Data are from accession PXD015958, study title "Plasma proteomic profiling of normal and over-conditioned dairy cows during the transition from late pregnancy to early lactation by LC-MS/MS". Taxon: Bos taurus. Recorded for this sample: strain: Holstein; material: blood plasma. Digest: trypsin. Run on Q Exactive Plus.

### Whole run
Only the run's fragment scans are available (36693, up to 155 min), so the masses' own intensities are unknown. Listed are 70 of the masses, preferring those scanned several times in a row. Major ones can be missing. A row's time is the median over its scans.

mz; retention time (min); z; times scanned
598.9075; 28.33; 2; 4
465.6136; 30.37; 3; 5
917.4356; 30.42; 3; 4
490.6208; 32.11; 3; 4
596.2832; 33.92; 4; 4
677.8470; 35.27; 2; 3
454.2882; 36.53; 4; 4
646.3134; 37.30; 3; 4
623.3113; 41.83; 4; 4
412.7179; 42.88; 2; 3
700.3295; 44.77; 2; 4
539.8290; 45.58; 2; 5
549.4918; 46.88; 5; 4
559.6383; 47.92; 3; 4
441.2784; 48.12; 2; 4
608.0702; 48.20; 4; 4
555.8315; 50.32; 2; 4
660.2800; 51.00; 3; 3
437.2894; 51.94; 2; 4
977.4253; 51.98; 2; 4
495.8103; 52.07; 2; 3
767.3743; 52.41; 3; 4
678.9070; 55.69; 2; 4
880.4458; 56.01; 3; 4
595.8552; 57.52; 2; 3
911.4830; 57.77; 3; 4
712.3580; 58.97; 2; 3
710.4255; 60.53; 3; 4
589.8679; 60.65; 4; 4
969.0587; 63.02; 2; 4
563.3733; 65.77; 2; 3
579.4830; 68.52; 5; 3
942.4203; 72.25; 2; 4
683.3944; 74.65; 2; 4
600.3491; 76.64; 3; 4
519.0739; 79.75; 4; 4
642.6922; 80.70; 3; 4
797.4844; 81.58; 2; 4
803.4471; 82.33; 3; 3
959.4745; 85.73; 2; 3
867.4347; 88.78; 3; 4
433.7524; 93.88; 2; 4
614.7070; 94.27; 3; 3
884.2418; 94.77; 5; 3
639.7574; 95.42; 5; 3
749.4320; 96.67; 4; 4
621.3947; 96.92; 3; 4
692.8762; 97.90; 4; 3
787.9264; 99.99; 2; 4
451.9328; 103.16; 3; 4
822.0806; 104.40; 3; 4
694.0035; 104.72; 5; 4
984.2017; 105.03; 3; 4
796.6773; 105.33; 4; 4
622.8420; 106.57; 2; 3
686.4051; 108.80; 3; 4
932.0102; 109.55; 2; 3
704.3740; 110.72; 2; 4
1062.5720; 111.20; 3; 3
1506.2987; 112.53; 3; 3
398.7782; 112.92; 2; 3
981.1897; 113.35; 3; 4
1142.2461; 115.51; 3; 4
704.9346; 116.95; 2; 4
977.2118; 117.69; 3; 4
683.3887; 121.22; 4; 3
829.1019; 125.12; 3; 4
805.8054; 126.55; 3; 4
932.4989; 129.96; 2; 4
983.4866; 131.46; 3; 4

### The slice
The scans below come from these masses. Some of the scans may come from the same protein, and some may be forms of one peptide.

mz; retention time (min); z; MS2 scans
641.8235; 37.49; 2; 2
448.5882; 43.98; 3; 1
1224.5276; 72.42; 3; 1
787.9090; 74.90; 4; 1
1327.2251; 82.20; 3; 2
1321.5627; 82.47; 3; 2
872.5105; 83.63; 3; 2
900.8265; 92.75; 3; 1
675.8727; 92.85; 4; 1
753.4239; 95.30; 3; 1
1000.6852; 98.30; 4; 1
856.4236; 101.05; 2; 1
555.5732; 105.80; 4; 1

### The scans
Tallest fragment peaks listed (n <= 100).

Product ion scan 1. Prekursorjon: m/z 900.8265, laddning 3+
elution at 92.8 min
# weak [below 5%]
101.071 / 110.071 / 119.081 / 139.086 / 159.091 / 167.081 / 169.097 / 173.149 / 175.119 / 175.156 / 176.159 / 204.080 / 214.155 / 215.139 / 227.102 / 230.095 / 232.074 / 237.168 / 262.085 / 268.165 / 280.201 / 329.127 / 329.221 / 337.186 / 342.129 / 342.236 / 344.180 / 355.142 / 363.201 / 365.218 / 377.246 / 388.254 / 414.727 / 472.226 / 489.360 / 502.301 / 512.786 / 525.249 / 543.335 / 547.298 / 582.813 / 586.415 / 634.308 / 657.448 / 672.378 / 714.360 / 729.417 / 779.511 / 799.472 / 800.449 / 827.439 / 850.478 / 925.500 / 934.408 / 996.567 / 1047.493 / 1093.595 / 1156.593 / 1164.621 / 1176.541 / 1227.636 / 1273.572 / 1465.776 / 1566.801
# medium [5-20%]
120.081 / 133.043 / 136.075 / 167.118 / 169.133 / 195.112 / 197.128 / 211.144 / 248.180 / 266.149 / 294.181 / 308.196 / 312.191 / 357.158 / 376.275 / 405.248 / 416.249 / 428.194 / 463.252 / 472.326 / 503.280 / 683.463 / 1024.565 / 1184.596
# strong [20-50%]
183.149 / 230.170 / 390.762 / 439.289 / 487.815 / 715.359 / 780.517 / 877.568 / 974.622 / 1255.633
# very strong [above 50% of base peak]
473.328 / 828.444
Best candidate: [TMT6plex]-WSPDLPVC[Carbamidomethyl]APITC[Carbamidomethyl]PPPPIPK[TMT6plex] (confidence 0.99)
Protein: Beta-2-glycoprotein 1 (APOH, P17690)
Peak annotations:
- y2, 473.328
- b5, 828.444
- y5^2, 390.762
- b4, 715.359
- y5, 780.517
- int LP-CO, 183.149
- whole tag, 230.170
- y7^2, 487.815
- y7, 974.622
- y6^2, 439.289
- y6, 877.568
- b9, 1255.633
- y4, 683.463
- int LP, 211.144
- int PIT-H2O, 294.181
- int PP, 195.112
- b7, 1024.565
- b2, 503.280
- y1, 376.275
- Imm-C(cam), 133.043
- b8, 1184.596
- b1, 416.249
- int PP-CO, 167.118
- int PVC[Carbamidomethyl], 357.158
- int PIT, 312.191
- int PV-CO, 169.133
- int PPPI, 405.248
- int PPI, 308.196
- int PV, 197.128
- int PVC[Carbamidomethyl]A, 428.194
- y3, 586.415
- int PPPPI, 502.301
- a9, 1227.636
- a7, 996.567
- int AP, 169.097
- b6, 925.500
- Imm-W, 159.091
- int TC[Carbamidomethyl], 262.085
- a1, 388.254
- a5, 800.449
- int C[Carbamidomethyl]A, 232.074
- int C[Carbamidomethyl]PP, 355.142
- y4^2, 342.236
- y2^2, 237.168
- int C[Carbamidomethyl]A-CO, 204.080
- int IT, 215.139
- int PVC[Carbamidomethyl]AP, 525.249
- int C[Carbamidomethyl]AP, 329.127
- b11, 1465.776

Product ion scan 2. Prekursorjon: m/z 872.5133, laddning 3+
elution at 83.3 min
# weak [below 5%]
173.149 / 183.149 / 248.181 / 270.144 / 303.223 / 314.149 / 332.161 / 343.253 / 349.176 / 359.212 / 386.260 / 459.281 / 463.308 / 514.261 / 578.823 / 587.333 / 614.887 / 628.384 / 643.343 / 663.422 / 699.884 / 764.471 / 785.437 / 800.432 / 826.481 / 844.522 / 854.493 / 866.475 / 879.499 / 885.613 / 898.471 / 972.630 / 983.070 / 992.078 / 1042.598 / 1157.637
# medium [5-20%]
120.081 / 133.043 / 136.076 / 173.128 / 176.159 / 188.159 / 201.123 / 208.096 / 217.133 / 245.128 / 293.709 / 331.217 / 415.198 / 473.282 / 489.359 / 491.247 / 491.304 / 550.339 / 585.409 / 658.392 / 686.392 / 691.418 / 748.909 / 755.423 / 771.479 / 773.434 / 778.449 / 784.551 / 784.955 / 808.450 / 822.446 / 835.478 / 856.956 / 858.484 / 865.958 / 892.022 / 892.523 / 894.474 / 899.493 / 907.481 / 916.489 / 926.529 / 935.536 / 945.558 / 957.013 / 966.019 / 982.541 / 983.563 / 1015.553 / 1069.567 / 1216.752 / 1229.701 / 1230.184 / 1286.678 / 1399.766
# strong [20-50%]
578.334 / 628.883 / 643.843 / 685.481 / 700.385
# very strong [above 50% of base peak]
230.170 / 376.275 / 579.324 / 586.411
Best candidate: [TMT6plex]-TC[Carbamidomethyl]PK[TMT6plex]PDELPFSTVVPLK[TMT6plex] (confidence 0.90)
Protein: Beta-2-glycoprotein 1 (APOH, P17690)
Peak annotations:
- y3, 586.411
- whole tag, 230.170
- y1, 376.275
- b6^2, 579.324
- b7^2, 643.843
- b8^2, 700.385
- y4, 685.481
- Imm-F, 120.081
- b12-H2O^2, 907.481
- y12-H2O^2, 778.449
- b10^2, 822.446
- b12^2, 916.489
- y9, 1216.752
- b13^2, 966.019
- b4^2, 473.282
- Imm-C(cam), 133.043
- y2, 489.359
- b14^2, 1015.553
- b1, 331.217
- b13-H2O^2, 957.013
- b11^2, 865.958
- int PF, 245.128
- b8, 1399.766
- b7, 1286.678
- int TV-CO, 173.128
- int PF-CO, 217.133
- b11-H2O^2, 856.956
- b4, 945.558
- b2, 491.247
- int TV, 201.123
- b9^2, 748.909
- y3^2, 293.709
- y5, 784.551
- b6, 1157.637
- y7, 972.630
- int PFS, 332.161
- a1, 303.223
- int PFS-H2O, 314.149
Likely also present: [TMT6plex]-ESGPSLVK[TMT6plex]PSQTLSLTC[Carbamidomethyl]TASGFSLSDK[TMT6plex] [z=4] - y2 491.304, y3 578.334, y4 691.418, b6 800.432, y7 982.541, y8 1069.567

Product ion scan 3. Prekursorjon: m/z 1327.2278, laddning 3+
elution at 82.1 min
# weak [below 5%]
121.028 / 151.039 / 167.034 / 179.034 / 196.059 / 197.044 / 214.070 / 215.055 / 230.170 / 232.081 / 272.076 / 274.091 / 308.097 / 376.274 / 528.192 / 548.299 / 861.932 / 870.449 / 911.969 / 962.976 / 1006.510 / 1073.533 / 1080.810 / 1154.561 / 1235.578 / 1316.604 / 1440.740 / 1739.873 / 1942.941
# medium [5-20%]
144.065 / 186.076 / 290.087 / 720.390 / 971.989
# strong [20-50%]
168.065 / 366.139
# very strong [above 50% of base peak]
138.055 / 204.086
Best candidate: [TMT6plex]-FGNWSAQPSC[Carbamidomethyl]K[TMT6plex], glycosylated (about 2239 Da of glycan, composition uncertain), taking the precursor as the M+1 isotope peak (confidence 0.90)
Protein: Beta-2-glycoprotein 1 (APOH, P17690)
Peak annotations:
- HexNAc fragment, 138.055
- HexNAc, 204.086
- HexNAc-2H2O, 168.065
- HexHexNAc, 366.139
- HexNAc-H2O, 186.076
- Y1^2, 971.989
- y4, 720.390
- HexNAc fragment, 144.065
- whole tag, 230.170
- Y3^2, 1154.561
- Y2^2, 1073.533
- Y4^2, 1235.578
- Y0^2, 870.449
- Y1, 1942.941
- Y5^2, 1316.604
- y1, 376.274
- y7, 1006.510
- b3, 548.299
- Hex2HexNAc, 528.192
- Y0, 1739.873

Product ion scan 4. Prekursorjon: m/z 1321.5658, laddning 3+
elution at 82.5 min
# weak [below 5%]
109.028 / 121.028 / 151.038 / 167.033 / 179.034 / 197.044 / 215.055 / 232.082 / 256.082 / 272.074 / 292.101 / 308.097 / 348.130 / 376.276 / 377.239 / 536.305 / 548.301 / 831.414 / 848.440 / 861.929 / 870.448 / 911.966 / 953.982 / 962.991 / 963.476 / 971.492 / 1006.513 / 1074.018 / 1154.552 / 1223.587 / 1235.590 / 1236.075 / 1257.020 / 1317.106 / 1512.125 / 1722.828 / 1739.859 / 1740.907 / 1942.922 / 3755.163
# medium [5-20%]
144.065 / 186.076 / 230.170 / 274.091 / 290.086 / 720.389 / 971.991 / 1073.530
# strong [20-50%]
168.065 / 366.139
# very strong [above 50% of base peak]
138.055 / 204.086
Best candidate: [TMT6plex]-FGN[Glycan:HexNAc4Hex5NeuAc1NeuGc1]WSAQPSC[Carbamidomethyl]K[TMT6plex] at M+2 (confidence 0.90)
Protein: Beta-2-glycoprotein 1 (APOH, P17690)
Peak annotations:
- HexNAc fragment, 138.055
- HexNAc, 204.086
- HexNAc-2H2O, 168.065
- HexHexNAc, 366.139
- HexNAc-H2O, 186.076
- Y1^2, 971.991
- NeuAc-H2O, 274.091
- y4, 720.389
- NeuGc-H2O, 290.086
- HexNAc fragment, 144.065
- Y2^2, 1073.530
- whole tag, 230.170
- Y3^2, 1154.552
- Y4^2, 1235.590
- NeuAc, 292.101
- Y0^2, 870.448
- NeuGc, 308.097
- y1, 376.276
- y2, 536.305
- y7, 1006.513
- b3, 548.301
- b1, 377.239
- y5-NH3, 831.414
- y5, 848.440

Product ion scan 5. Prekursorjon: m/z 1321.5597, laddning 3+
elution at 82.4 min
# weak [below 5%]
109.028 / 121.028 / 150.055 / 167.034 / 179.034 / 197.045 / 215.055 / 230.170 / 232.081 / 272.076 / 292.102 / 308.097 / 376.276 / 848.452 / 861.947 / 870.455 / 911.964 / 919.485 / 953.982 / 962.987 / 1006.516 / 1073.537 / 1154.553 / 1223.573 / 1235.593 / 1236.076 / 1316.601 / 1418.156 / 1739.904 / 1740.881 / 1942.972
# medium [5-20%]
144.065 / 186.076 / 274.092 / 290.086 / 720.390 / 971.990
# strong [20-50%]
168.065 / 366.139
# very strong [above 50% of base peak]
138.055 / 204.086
Best candidate: [TMT6plex]-FGN[Glycan:HexNAc4Hex5NeuAc1NeuGc1]WSAQPSC[Carbamidomethyl]K[TMT6plex] at M+2 (confidence 0.90)
Protein: Beta-2-glycoprotein 1 (APOH, P17690)
Peak annotations:
- HexNAc fragment, 138.055
- HexNAc, 204.086
- HexNAc-2H2O, 168.065
- HexHexNAc, 366.139
- HexNAc-H2O, 186.076
- Y1^2, 971.990
- NeuAc-H2O, 274.092
- NeuGc-H2O, 290.086
- y4, 720.390
- HexNAc fragment, 144.065
- Y2^2, 1073.537
- whole tag, 230.170
- Y3^2, 1154.553
- NeuAc, 292.102
- Y1, 1942.972
- NeuGc, 308.097
- Y0^2, 870.455
- Y0, 1739.904
- y1, 376.276
- y6, 919.485
- Y5^2, 1316.601
- y7, 1006.516
- y5, 848.452

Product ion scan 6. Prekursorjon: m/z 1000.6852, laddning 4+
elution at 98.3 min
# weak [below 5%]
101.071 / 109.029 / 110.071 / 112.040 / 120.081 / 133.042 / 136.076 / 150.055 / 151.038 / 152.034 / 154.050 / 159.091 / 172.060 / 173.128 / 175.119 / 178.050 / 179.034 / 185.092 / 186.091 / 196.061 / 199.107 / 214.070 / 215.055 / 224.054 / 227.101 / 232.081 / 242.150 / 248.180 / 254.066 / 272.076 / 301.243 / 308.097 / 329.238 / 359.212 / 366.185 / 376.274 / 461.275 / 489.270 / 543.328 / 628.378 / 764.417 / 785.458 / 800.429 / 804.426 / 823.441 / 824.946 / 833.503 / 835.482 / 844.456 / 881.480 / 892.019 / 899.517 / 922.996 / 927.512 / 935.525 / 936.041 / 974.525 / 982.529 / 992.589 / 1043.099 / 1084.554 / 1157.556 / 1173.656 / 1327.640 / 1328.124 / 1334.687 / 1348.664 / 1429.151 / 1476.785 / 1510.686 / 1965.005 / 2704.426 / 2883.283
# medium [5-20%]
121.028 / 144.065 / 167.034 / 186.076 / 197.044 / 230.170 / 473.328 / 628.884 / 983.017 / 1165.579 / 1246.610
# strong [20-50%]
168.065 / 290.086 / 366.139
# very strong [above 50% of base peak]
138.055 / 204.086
Best candidate: [TMT6plex]-VC[Carbamidomethyl]PFAGILEN[Glycan:HexNAc4Hex5NeuGc2]GTVR at M+1 (confidence 0.90)
Protein: Beta-2-glycoprotein 1 (APOH, P17690)
Peak annotations:
- HexNAc fragment, 138.055
- HexNAc, 204.086
- HexNAc-2H2O, 168.065
- HexHexNAc, 366.139
- NeuGc-H2O, 290.086
- HexNAc-H2O, 186.076
- Y1^2, 983.017
- whole tag, 230.170
- Y4^2, 1246.610
- HexNAc fragment, 144.065
- Y3^2, 1165.579
- Y2^2, 1084.554
- NeuGc, 308.097
- y1, 175.119
- Y5^2, 1327.640
- Imm-F, 120.081
- b2, 489.270
- b1, 329.238
- Y1, 1965.005
- a1, 301.243
- b7, 974.525
- a2, 461.275
- b5, 804.426
- Imm-C(cam), 133.042
- Y0^2, 881.480
- int AGI, 242.150

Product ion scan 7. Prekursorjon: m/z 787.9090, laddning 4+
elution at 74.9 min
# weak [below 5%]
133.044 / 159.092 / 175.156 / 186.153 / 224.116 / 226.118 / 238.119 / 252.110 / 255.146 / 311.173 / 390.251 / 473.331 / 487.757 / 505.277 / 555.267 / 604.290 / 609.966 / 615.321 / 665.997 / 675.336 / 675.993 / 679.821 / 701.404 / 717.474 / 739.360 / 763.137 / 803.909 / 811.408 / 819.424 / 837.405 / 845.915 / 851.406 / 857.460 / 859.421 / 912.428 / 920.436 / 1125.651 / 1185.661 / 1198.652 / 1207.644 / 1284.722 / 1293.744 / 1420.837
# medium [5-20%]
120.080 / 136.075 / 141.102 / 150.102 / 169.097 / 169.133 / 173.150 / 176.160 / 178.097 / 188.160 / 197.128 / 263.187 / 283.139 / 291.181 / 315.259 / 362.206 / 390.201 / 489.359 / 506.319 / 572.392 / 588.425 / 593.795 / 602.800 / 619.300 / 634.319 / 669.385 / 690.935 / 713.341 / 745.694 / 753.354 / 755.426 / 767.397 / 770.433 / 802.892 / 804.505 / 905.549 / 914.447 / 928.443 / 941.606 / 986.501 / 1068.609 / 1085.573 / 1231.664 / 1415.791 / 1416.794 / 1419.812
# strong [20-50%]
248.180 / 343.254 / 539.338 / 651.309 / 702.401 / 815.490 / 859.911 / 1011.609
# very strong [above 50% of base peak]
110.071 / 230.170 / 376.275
Best candidate: [TMT6plex]-C[Carbamidomethyl]PFPSRPDN[Deamidated]GFVNHPANPVLYYK[TMT6plex] (confidence 0.99)
Protein: Beta-2-glycoprotein 1 (APOH, P17690)
Peak annotations:
- Imm-H, 110.071
- whole tag, 230.170
- y1, 376.275
- b13^2, 859.911
- b9^2, 651.309
- y2, 539.338
- y3, 702.401
- y4, 815.490
- y6, 1011.609
- b1, 390.201
- int PAN, 283.139
- Imm-Y, 136.075
- b8^2, 593.795
- b17^3, 713.341
- int PA, 169.097
- b14^2, 928.443
- b3, 634.319
- int PV-CO, 169.133
- a1, 362.206
- int PV, 197.128
- b11^2, 753.354
- int PA-CO, 141.102
- Imm-F, 120.080
- b14^3, 619.300
- b12^2, 802.892
- b18^3, 745.694
- y9, 1293.744
- int NH-CO, 224.116
- b13-NH3^2, 851.406
- Imm-C(cam), 133.044
- int NH, 252.110
- y7, 1125.651
- b16^3, 675.336
- b6^2, 487.757
- int NPV, 311.173
- b10^2, 679.821

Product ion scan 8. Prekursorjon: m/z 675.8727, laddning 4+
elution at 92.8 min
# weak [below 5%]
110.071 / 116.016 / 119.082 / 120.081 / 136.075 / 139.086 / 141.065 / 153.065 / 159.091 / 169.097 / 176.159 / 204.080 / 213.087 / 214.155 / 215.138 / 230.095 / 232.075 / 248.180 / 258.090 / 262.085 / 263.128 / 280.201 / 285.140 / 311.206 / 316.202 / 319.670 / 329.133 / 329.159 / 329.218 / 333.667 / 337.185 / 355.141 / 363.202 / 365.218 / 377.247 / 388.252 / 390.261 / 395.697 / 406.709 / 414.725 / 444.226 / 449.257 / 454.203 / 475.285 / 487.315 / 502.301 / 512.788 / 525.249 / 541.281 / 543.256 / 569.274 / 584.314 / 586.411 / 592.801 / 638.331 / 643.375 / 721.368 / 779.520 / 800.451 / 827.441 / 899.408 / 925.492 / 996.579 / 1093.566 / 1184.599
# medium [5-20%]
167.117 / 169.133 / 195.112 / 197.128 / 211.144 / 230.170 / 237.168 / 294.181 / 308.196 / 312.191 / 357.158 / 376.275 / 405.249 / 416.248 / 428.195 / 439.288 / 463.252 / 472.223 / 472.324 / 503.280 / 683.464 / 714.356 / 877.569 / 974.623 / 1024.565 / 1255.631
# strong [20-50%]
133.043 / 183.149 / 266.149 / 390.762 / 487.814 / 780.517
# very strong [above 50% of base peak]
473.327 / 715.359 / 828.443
Same neutral mass as scan 1, at another charge and at about the same time. The peaks in common include that scan's y3, y4, y5, y5^2, y6, y6^2, y7 and y7^2.
Best candidate: [TMT6plex]-WSPDLPVC[Carbamidomethyl]APITC[Carbamidomethyl]PPPPIPK[TMT6plex] (confidence 0.99)
Protein: Beta-2-glycoprotein 1 (APOH, P17690)
Peak annotations:
- y2, 473.327
- b4, 715.359
- b5, 828.443
- y5^2, 390.762
- y5, 780.517
- int LP-CO, 183.149
- Imm-C(cam), 133.043
- y7^2, 487.814
- y4, 683.464
- whole tag, 230.170
- y6^2, 439.288
- b2, 503.280
- y1, 376.275
- int LP, 211.144
- int PV-CO, 169.133
- int PIT-H2O, 294.181
- y6, 877.569
- b7, 1024.565
- y7, 974.623
- b1, 416.248
- y2^2, 237.168
- int PP, 195.112
- int PV, 197.128
- int PITC[Carbamidomethyl], 472.223
- int PVC[Carbamidomethyl], 357.158
- b9, 1255.631
- int PIT, 312.191
- int PVC[Carbamidomethyl]A, 428.195
- int PPI, 308.196
- int PPPI, 405.249
- int PP-CO, 167.117
- a5, 800.451
- int PPPPI, 502.301
- b8, 1184.599
- y3, 586.411
- int PVC[Carbamidomethyl]AP, 525.249
- int C[Carbamidomethyl]A-CO, 204.080
- int C[Carbamidomethyl]A, 232.075
- int AP, 169.097
- int PITC[Carbamidomethyl]P, 569.274
- Imm-W, 159.091
- int TC[Carbamidomethyl], 262.085
- int PD, 213.087
- b6, 925.492
- a1, 388.252
- int PVC[Carbamidomethyl]API, 638.331
- int C[Carbamidomethyl]PP, 355.141
- int C[Carbamidomethyl]P-CO, 230.095
- int IT, 215.138
- a2, 475.285
- int C[Carbamidomethyl]P, 258.090

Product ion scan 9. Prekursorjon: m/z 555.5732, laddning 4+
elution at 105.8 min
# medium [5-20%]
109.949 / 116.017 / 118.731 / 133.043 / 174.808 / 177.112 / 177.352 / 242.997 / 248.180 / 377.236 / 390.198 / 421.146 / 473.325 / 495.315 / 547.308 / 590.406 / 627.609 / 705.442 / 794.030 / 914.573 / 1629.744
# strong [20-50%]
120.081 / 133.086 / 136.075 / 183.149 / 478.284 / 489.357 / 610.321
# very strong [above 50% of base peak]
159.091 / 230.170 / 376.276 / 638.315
Best candidate: [TMT6plex]-FTC[Carbamidomethyl]PLTGLWPINTLK[TMT6plex] (confidence 0.99)
Protein: Beta-2-glycoprotein 1 (APOH, P17690)
Peak annotations:
- Imm-W, 159.091
- b3, 638.315
- y1, 376.276
- whole tag, 230.170
- Imm-F, 120.081
- y2, 489.357
- a3, 610.321
- b2, 478.284
- Imm-C(cam), 133.043
- b1, 377.236
- y6, 914.573
- y3, 590.406

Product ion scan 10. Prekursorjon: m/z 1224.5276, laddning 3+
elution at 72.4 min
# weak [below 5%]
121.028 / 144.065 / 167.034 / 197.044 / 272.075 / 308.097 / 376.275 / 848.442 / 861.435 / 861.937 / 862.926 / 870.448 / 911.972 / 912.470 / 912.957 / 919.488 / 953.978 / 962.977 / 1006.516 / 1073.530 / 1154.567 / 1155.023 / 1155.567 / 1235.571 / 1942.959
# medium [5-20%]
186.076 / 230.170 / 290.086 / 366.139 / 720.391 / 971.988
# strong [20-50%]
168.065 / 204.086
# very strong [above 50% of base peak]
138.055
Best candidate: [TMT6plex]-FGN[Glycan:HexNAc4Hex5NeuGc1]WSAQPSC[Carbamidomethyl]K[TMT6plex] at M+2 (confidence 0.90)
Protein: Beta-2-glycoprotein 1 (APOH, P17690)
Peak annotations:
- HexNAc fragment, 138.055
- HexNAc, 204.086
- HexNAc-2H2O, 168.065
- HexNAc-H2O, 186.076
- HexHexNAc, 366.139
- NeuGc-H2O, 290.086
- y4, 720.391
- Y1^2, 971.988
- whole tag, 230.170
- HexNAc fragment, 144.065
- y1, 376.275
- Y2^2, 1073.530
- Y4^2, 1235.571
- NeuGc, 308.097
- Y0^2, 870.448
- Y3^2, 1154.567
- y7, 1006.516
- Y1, 1942.959
- y5, 848.442
- y6, 919.488

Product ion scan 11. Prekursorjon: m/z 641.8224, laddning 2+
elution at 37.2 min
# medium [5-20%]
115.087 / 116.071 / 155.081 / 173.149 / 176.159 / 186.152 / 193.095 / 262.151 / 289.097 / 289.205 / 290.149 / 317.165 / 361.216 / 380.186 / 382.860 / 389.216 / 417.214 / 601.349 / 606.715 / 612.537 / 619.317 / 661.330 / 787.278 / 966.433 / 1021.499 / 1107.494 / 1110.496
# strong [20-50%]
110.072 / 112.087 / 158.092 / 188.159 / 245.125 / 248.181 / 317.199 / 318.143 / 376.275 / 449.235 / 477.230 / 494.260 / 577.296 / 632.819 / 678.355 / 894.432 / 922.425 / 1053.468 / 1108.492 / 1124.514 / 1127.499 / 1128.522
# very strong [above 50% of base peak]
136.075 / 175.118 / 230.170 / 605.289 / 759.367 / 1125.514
Best candidate: [TMT6plex]-SC[Carbamidomethyl]QPGYVSR (confidence 0.99)
Protein: Beta-2-glycoprotein 1 (APOH, P17690)
Peak annotations:
- Imm-Y, 136.075
- whole tag, 230.170
- y1, 175.118
- b3, 605.289
- b5, 759.367
- y6, 678.355
- int PGY, 318.143
- b2, 477.230
- y2-NH3, 245.125
- p-H2O^2, 632.819
- y1-NH3, 158.092
- b1, 317.199
- a3, 577.296
- b6, 922.425
- a6, 894.432
- Imm-R-NH3, 112.087
- a2, 449.235
- int PG, 155.081
- y6-NH3, 661.330
- int PGYV, 417.214
- a1, 289.205
- y8, 966.433
- b7, 1021.499
- int C[Carbamidomethyl]Q, 289.097
- y2, 262.151
- y3, 361.216

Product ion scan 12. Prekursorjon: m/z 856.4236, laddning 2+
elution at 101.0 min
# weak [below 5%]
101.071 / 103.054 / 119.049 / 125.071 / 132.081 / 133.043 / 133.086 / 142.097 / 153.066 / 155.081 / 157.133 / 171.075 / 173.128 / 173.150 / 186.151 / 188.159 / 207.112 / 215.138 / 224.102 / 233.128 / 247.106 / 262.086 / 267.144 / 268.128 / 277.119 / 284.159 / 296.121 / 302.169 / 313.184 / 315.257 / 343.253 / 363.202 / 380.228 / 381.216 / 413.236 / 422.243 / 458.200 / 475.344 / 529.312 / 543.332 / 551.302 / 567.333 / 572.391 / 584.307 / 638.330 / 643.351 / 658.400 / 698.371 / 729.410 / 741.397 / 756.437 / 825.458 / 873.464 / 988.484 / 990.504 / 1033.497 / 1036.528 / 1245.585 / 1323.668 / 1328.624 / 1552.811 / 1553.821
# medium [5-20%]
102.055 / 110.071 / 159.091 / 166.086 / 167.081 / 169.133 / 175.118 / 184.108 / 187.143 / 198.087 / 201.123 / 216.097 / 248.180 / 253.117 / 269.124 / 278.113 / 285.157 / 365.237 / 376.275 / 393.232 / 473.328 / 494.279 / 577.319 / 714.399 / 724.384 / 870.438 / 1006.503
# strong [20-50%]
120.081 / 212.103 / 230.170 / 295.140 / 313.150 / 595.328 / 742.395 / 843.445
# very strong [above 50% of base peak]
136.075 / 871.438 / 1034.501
Best candidate: [TMT6plex]-YTTFEYPNTISF (confidence 0.99)
Protein: Beta-2-glycoprotein 1 (APOH, P17690)
Peak annotations:
- b5, 871.438
- b6, 1034.501
- Imm-Y, 136.075
- int PNT-H2O, 295.140
- whole tag, 230.170
- int PN, 212.103
- Imm-F, 120.081
- int PNT, 313.150
- b4, 742.395
- a5, 843.445
- b3, 595.328
- a6, 1006.503
- y1, 166.086
- b1, 393.232
- b2, 494.279
- int IS, 201.123
- y2, 253.117
- int NT, 216.097
- int NT-H2O, 198.087
- int PN-CO, 184.108
- a4, 714.399
- int TI-CO, 187.143
- Imm-E, 102.055
- b3-H2O, 577.319
- a1, 365.237
- b4-H2O, 724.384
- b9-H2O, 1328.624
- int IS-CO, 173.128
- b8, 1245.585
- int TIS-H2O, 284.159
- int TI, 215.138
- a3, 567.333
- int TIS, 302.169
- int FE, 277.119

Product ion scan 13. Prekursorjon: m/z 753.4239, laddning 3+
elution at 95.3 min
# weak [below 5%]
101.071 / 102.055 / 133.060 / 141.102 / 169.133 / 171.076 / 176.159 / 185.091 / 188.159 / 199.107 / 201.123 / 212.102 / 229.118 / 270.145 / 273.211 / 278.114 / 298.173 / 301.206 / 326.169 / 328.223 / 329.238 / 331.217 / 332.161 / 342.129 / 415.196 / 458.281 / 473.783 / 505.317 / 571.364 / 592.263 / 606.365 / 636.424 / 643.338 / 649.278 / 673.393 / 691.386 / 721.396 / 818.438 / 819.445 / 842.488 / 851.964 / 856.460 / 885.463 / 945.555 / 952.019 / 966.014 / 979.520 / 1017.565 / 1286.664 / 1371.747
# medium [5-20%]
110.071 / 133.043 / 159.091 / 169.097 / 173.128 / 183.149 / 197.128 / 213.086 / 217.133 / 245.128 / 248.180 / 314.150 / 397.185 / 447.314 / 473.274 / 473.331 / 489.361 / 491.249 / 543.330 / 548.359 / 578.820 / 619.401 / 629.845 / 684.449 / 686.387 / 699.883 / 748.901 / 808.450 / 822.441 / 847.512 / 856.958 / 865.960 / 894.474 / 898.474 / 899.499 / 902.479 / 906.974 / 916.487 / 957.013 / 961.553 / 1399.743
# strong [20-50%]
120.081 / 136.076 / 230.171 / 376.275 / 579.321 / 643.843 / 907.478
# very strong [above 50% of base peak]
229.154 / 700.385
Against scan 2, this peptide measures about 357.27 Da lighter. Recurring here: that scan's b7^2, b8, b8^2, b9^2, b10^2, b11^2, b12^2 and b13^2.
Best candidate: [TMT6plex]-TC[Carbamidomethyl]PK[TMT6plex]PDELPFSTVVPL (confidence 0.99)
Protein: Beta-2-glycoprotein 1 (APOH, P17690)
Peak annotations:
- y2, 229.154
- b8^2, 700.385
- b7^2, 643.843
- whole tag, 230.171
- b6^2, 579.321
- Imm-F, 120.081
- b12-H2O^2, 907.478
- b4^2, 473.274
- b11-H2O^2, 856.958
- b12^2, 916.487
- b10^2, 822.441
- b11^2, 865.960
- int PF-CO, 217.133
- int PF, 245.128
- int PD, 213.086
- int PFS-H2O, 314.150
- Imm-C(cam), 133.043
- int VP, 197.128
- b13-H2O^2, 957.013
- b2, 491.249
- b9^2, 748.901
- int TV-CO, 173.128
- b8, 1399.743
- int PDE, 342.129
- b13^2, 966.014
- b1, 331.217
- int TV, 201.123
- int VP-CO, 169.133
- b7, 1286.664
- Imm-E, 102.055
- b4, 945.555
- y3, 328.223
- int PFS, 332.161
- int PD-CO, 185.091
- b8-H2O^2, 691.386

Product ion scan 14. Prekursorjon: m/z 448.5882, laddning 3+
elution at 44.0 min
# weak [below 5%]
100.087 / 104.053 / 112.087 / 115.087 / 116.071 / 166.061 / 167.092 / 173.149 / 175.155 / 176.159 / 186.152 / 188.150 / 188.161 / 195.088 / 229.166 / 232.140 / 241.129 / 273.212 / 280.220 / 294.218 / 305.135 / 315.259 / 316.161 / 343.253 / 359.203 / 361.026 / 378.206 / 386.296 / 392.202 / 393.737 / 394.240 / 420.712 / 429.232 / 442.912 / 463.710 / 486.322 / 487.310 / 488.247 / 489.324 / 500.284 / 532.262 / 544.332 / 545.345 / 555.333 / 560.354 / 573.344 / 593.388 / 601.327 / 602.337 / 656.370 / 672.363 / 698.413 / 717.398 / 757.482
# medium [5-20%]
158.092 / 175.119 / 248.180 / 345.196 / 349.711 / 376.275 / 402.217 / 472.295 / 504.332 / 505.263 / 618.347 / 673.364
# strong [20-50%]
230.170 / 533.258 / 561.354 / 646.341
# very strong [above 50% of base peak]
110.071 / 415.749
Best candidate: [TMT6plex]-N[Deamidated]GMLHGQK[TMT6plex] (confidence 0.99)
Protein: Beta-2-glycoprotein 1 (APOH, P17690)
Peak annotations:
- Imm-H, 110.071
- y3, 561.354
- whole tag, 230.170
- b3, 533.258
- b4, 646.341
- b1, 345.196
- a4, 618.347
- y1, 376.275
- a3, 505.263
- b2, 402.217
- y4^2, 349.711
- y2, 504.332
- int HG, 195.088
- y4, 698.413
- Imm-M, 104.053
- b5^2, 392.202
- y3-NH3, 544.332
- b6^2, 420.712
- y2-NH3, 487.310
- p-NH3^3, 442.912
- int HG-CO, 167.092
- y7^2, 500.284
- y2-H2O, 486.322

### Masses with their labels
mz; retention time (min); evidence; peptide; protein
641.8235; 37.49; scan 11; [TMT6plex]-SC[Carbamidomethyl]QPGYVSR; APOH
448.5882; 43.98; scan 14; [TMT6plex]-N[Deamidated]GMLHGQK[TMT6plex]; APOH
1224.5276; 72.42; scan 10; [TMT6plex]-FGN[Glycan:HexNAc4Hex5NeuGc1]WSAQPSC[Carbamidomethyl]K[TMT6plex] at M+2; APOH
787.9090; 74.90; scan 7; [TMT6plex]-C[Carbamidomethyl]PFPSRPDN[Deamidated]GFVNHPANPVLYYK[TMT6plex]; APOH
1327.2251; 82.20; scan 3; [TMT6plex]-FGNWSAQPSC[Carbamidomethyl]K[TMT6plex] plus an N-glycan near 2239 Da; its composition is open, taking the precursor as the M+1 isotope peak; APOH
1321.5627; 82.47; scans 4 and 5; [TMT6plex]-FGN[Glycan:HexNAc4Hex5NeuAc1NeuGc1]WSAQPSC[Carbamidomethyl]K[TMT6plex] at M+2; APOH
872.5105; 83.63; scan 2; [TMT6plex]-TC[Carbamidomethyl]PK[TMT6plex]PDELPFSTVVPLK[TMT6plex]; APOH
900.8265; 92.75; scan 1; [TMT6plex]-WSPDLPVC[Carbamidomethyl]APITC[Carbamidomethyl]PPPPIPK[TMT6plex]; APOH
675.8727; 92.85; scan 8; [TMT6plex]-WSPDLPVC[Carbamidomethyl]APITC[Carbamidomethyl]PPPPIPK[TMT6plex]; APOH
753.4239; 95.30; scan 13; [TMT6plex]-TC[Carbamidomethyl]PK[TMT6plex]PDELPFSTVVPL; APOH
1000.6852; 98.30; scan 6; [TMT6plex]-VC[Carbamidomethyl]PFAGILEN[Glycan:HexNAc4Hex5NeuGc2]GTVR at M+1; APOH
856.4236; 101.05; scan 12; [TMT6plex]-YTTFEYPNTISF; APOH
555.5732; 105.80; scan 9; [TMT6plex]-FTC[Carbamidomethyl]PLTGLWPINTLK[TMT6plex]; APOH

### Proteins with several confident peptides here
- Scans 1, 2, 3, 4, 5, 6, 7, 8, 9, 10, 11, 12, 13 and 14: 10 peptides of Beta-2-glycoprotein 1 (APOH, P17690). These scans cover residues 22-38, 50-58, 64-78, 83-108, 130-149, 205-227, 251-261 and 288-295 of its 345 residues.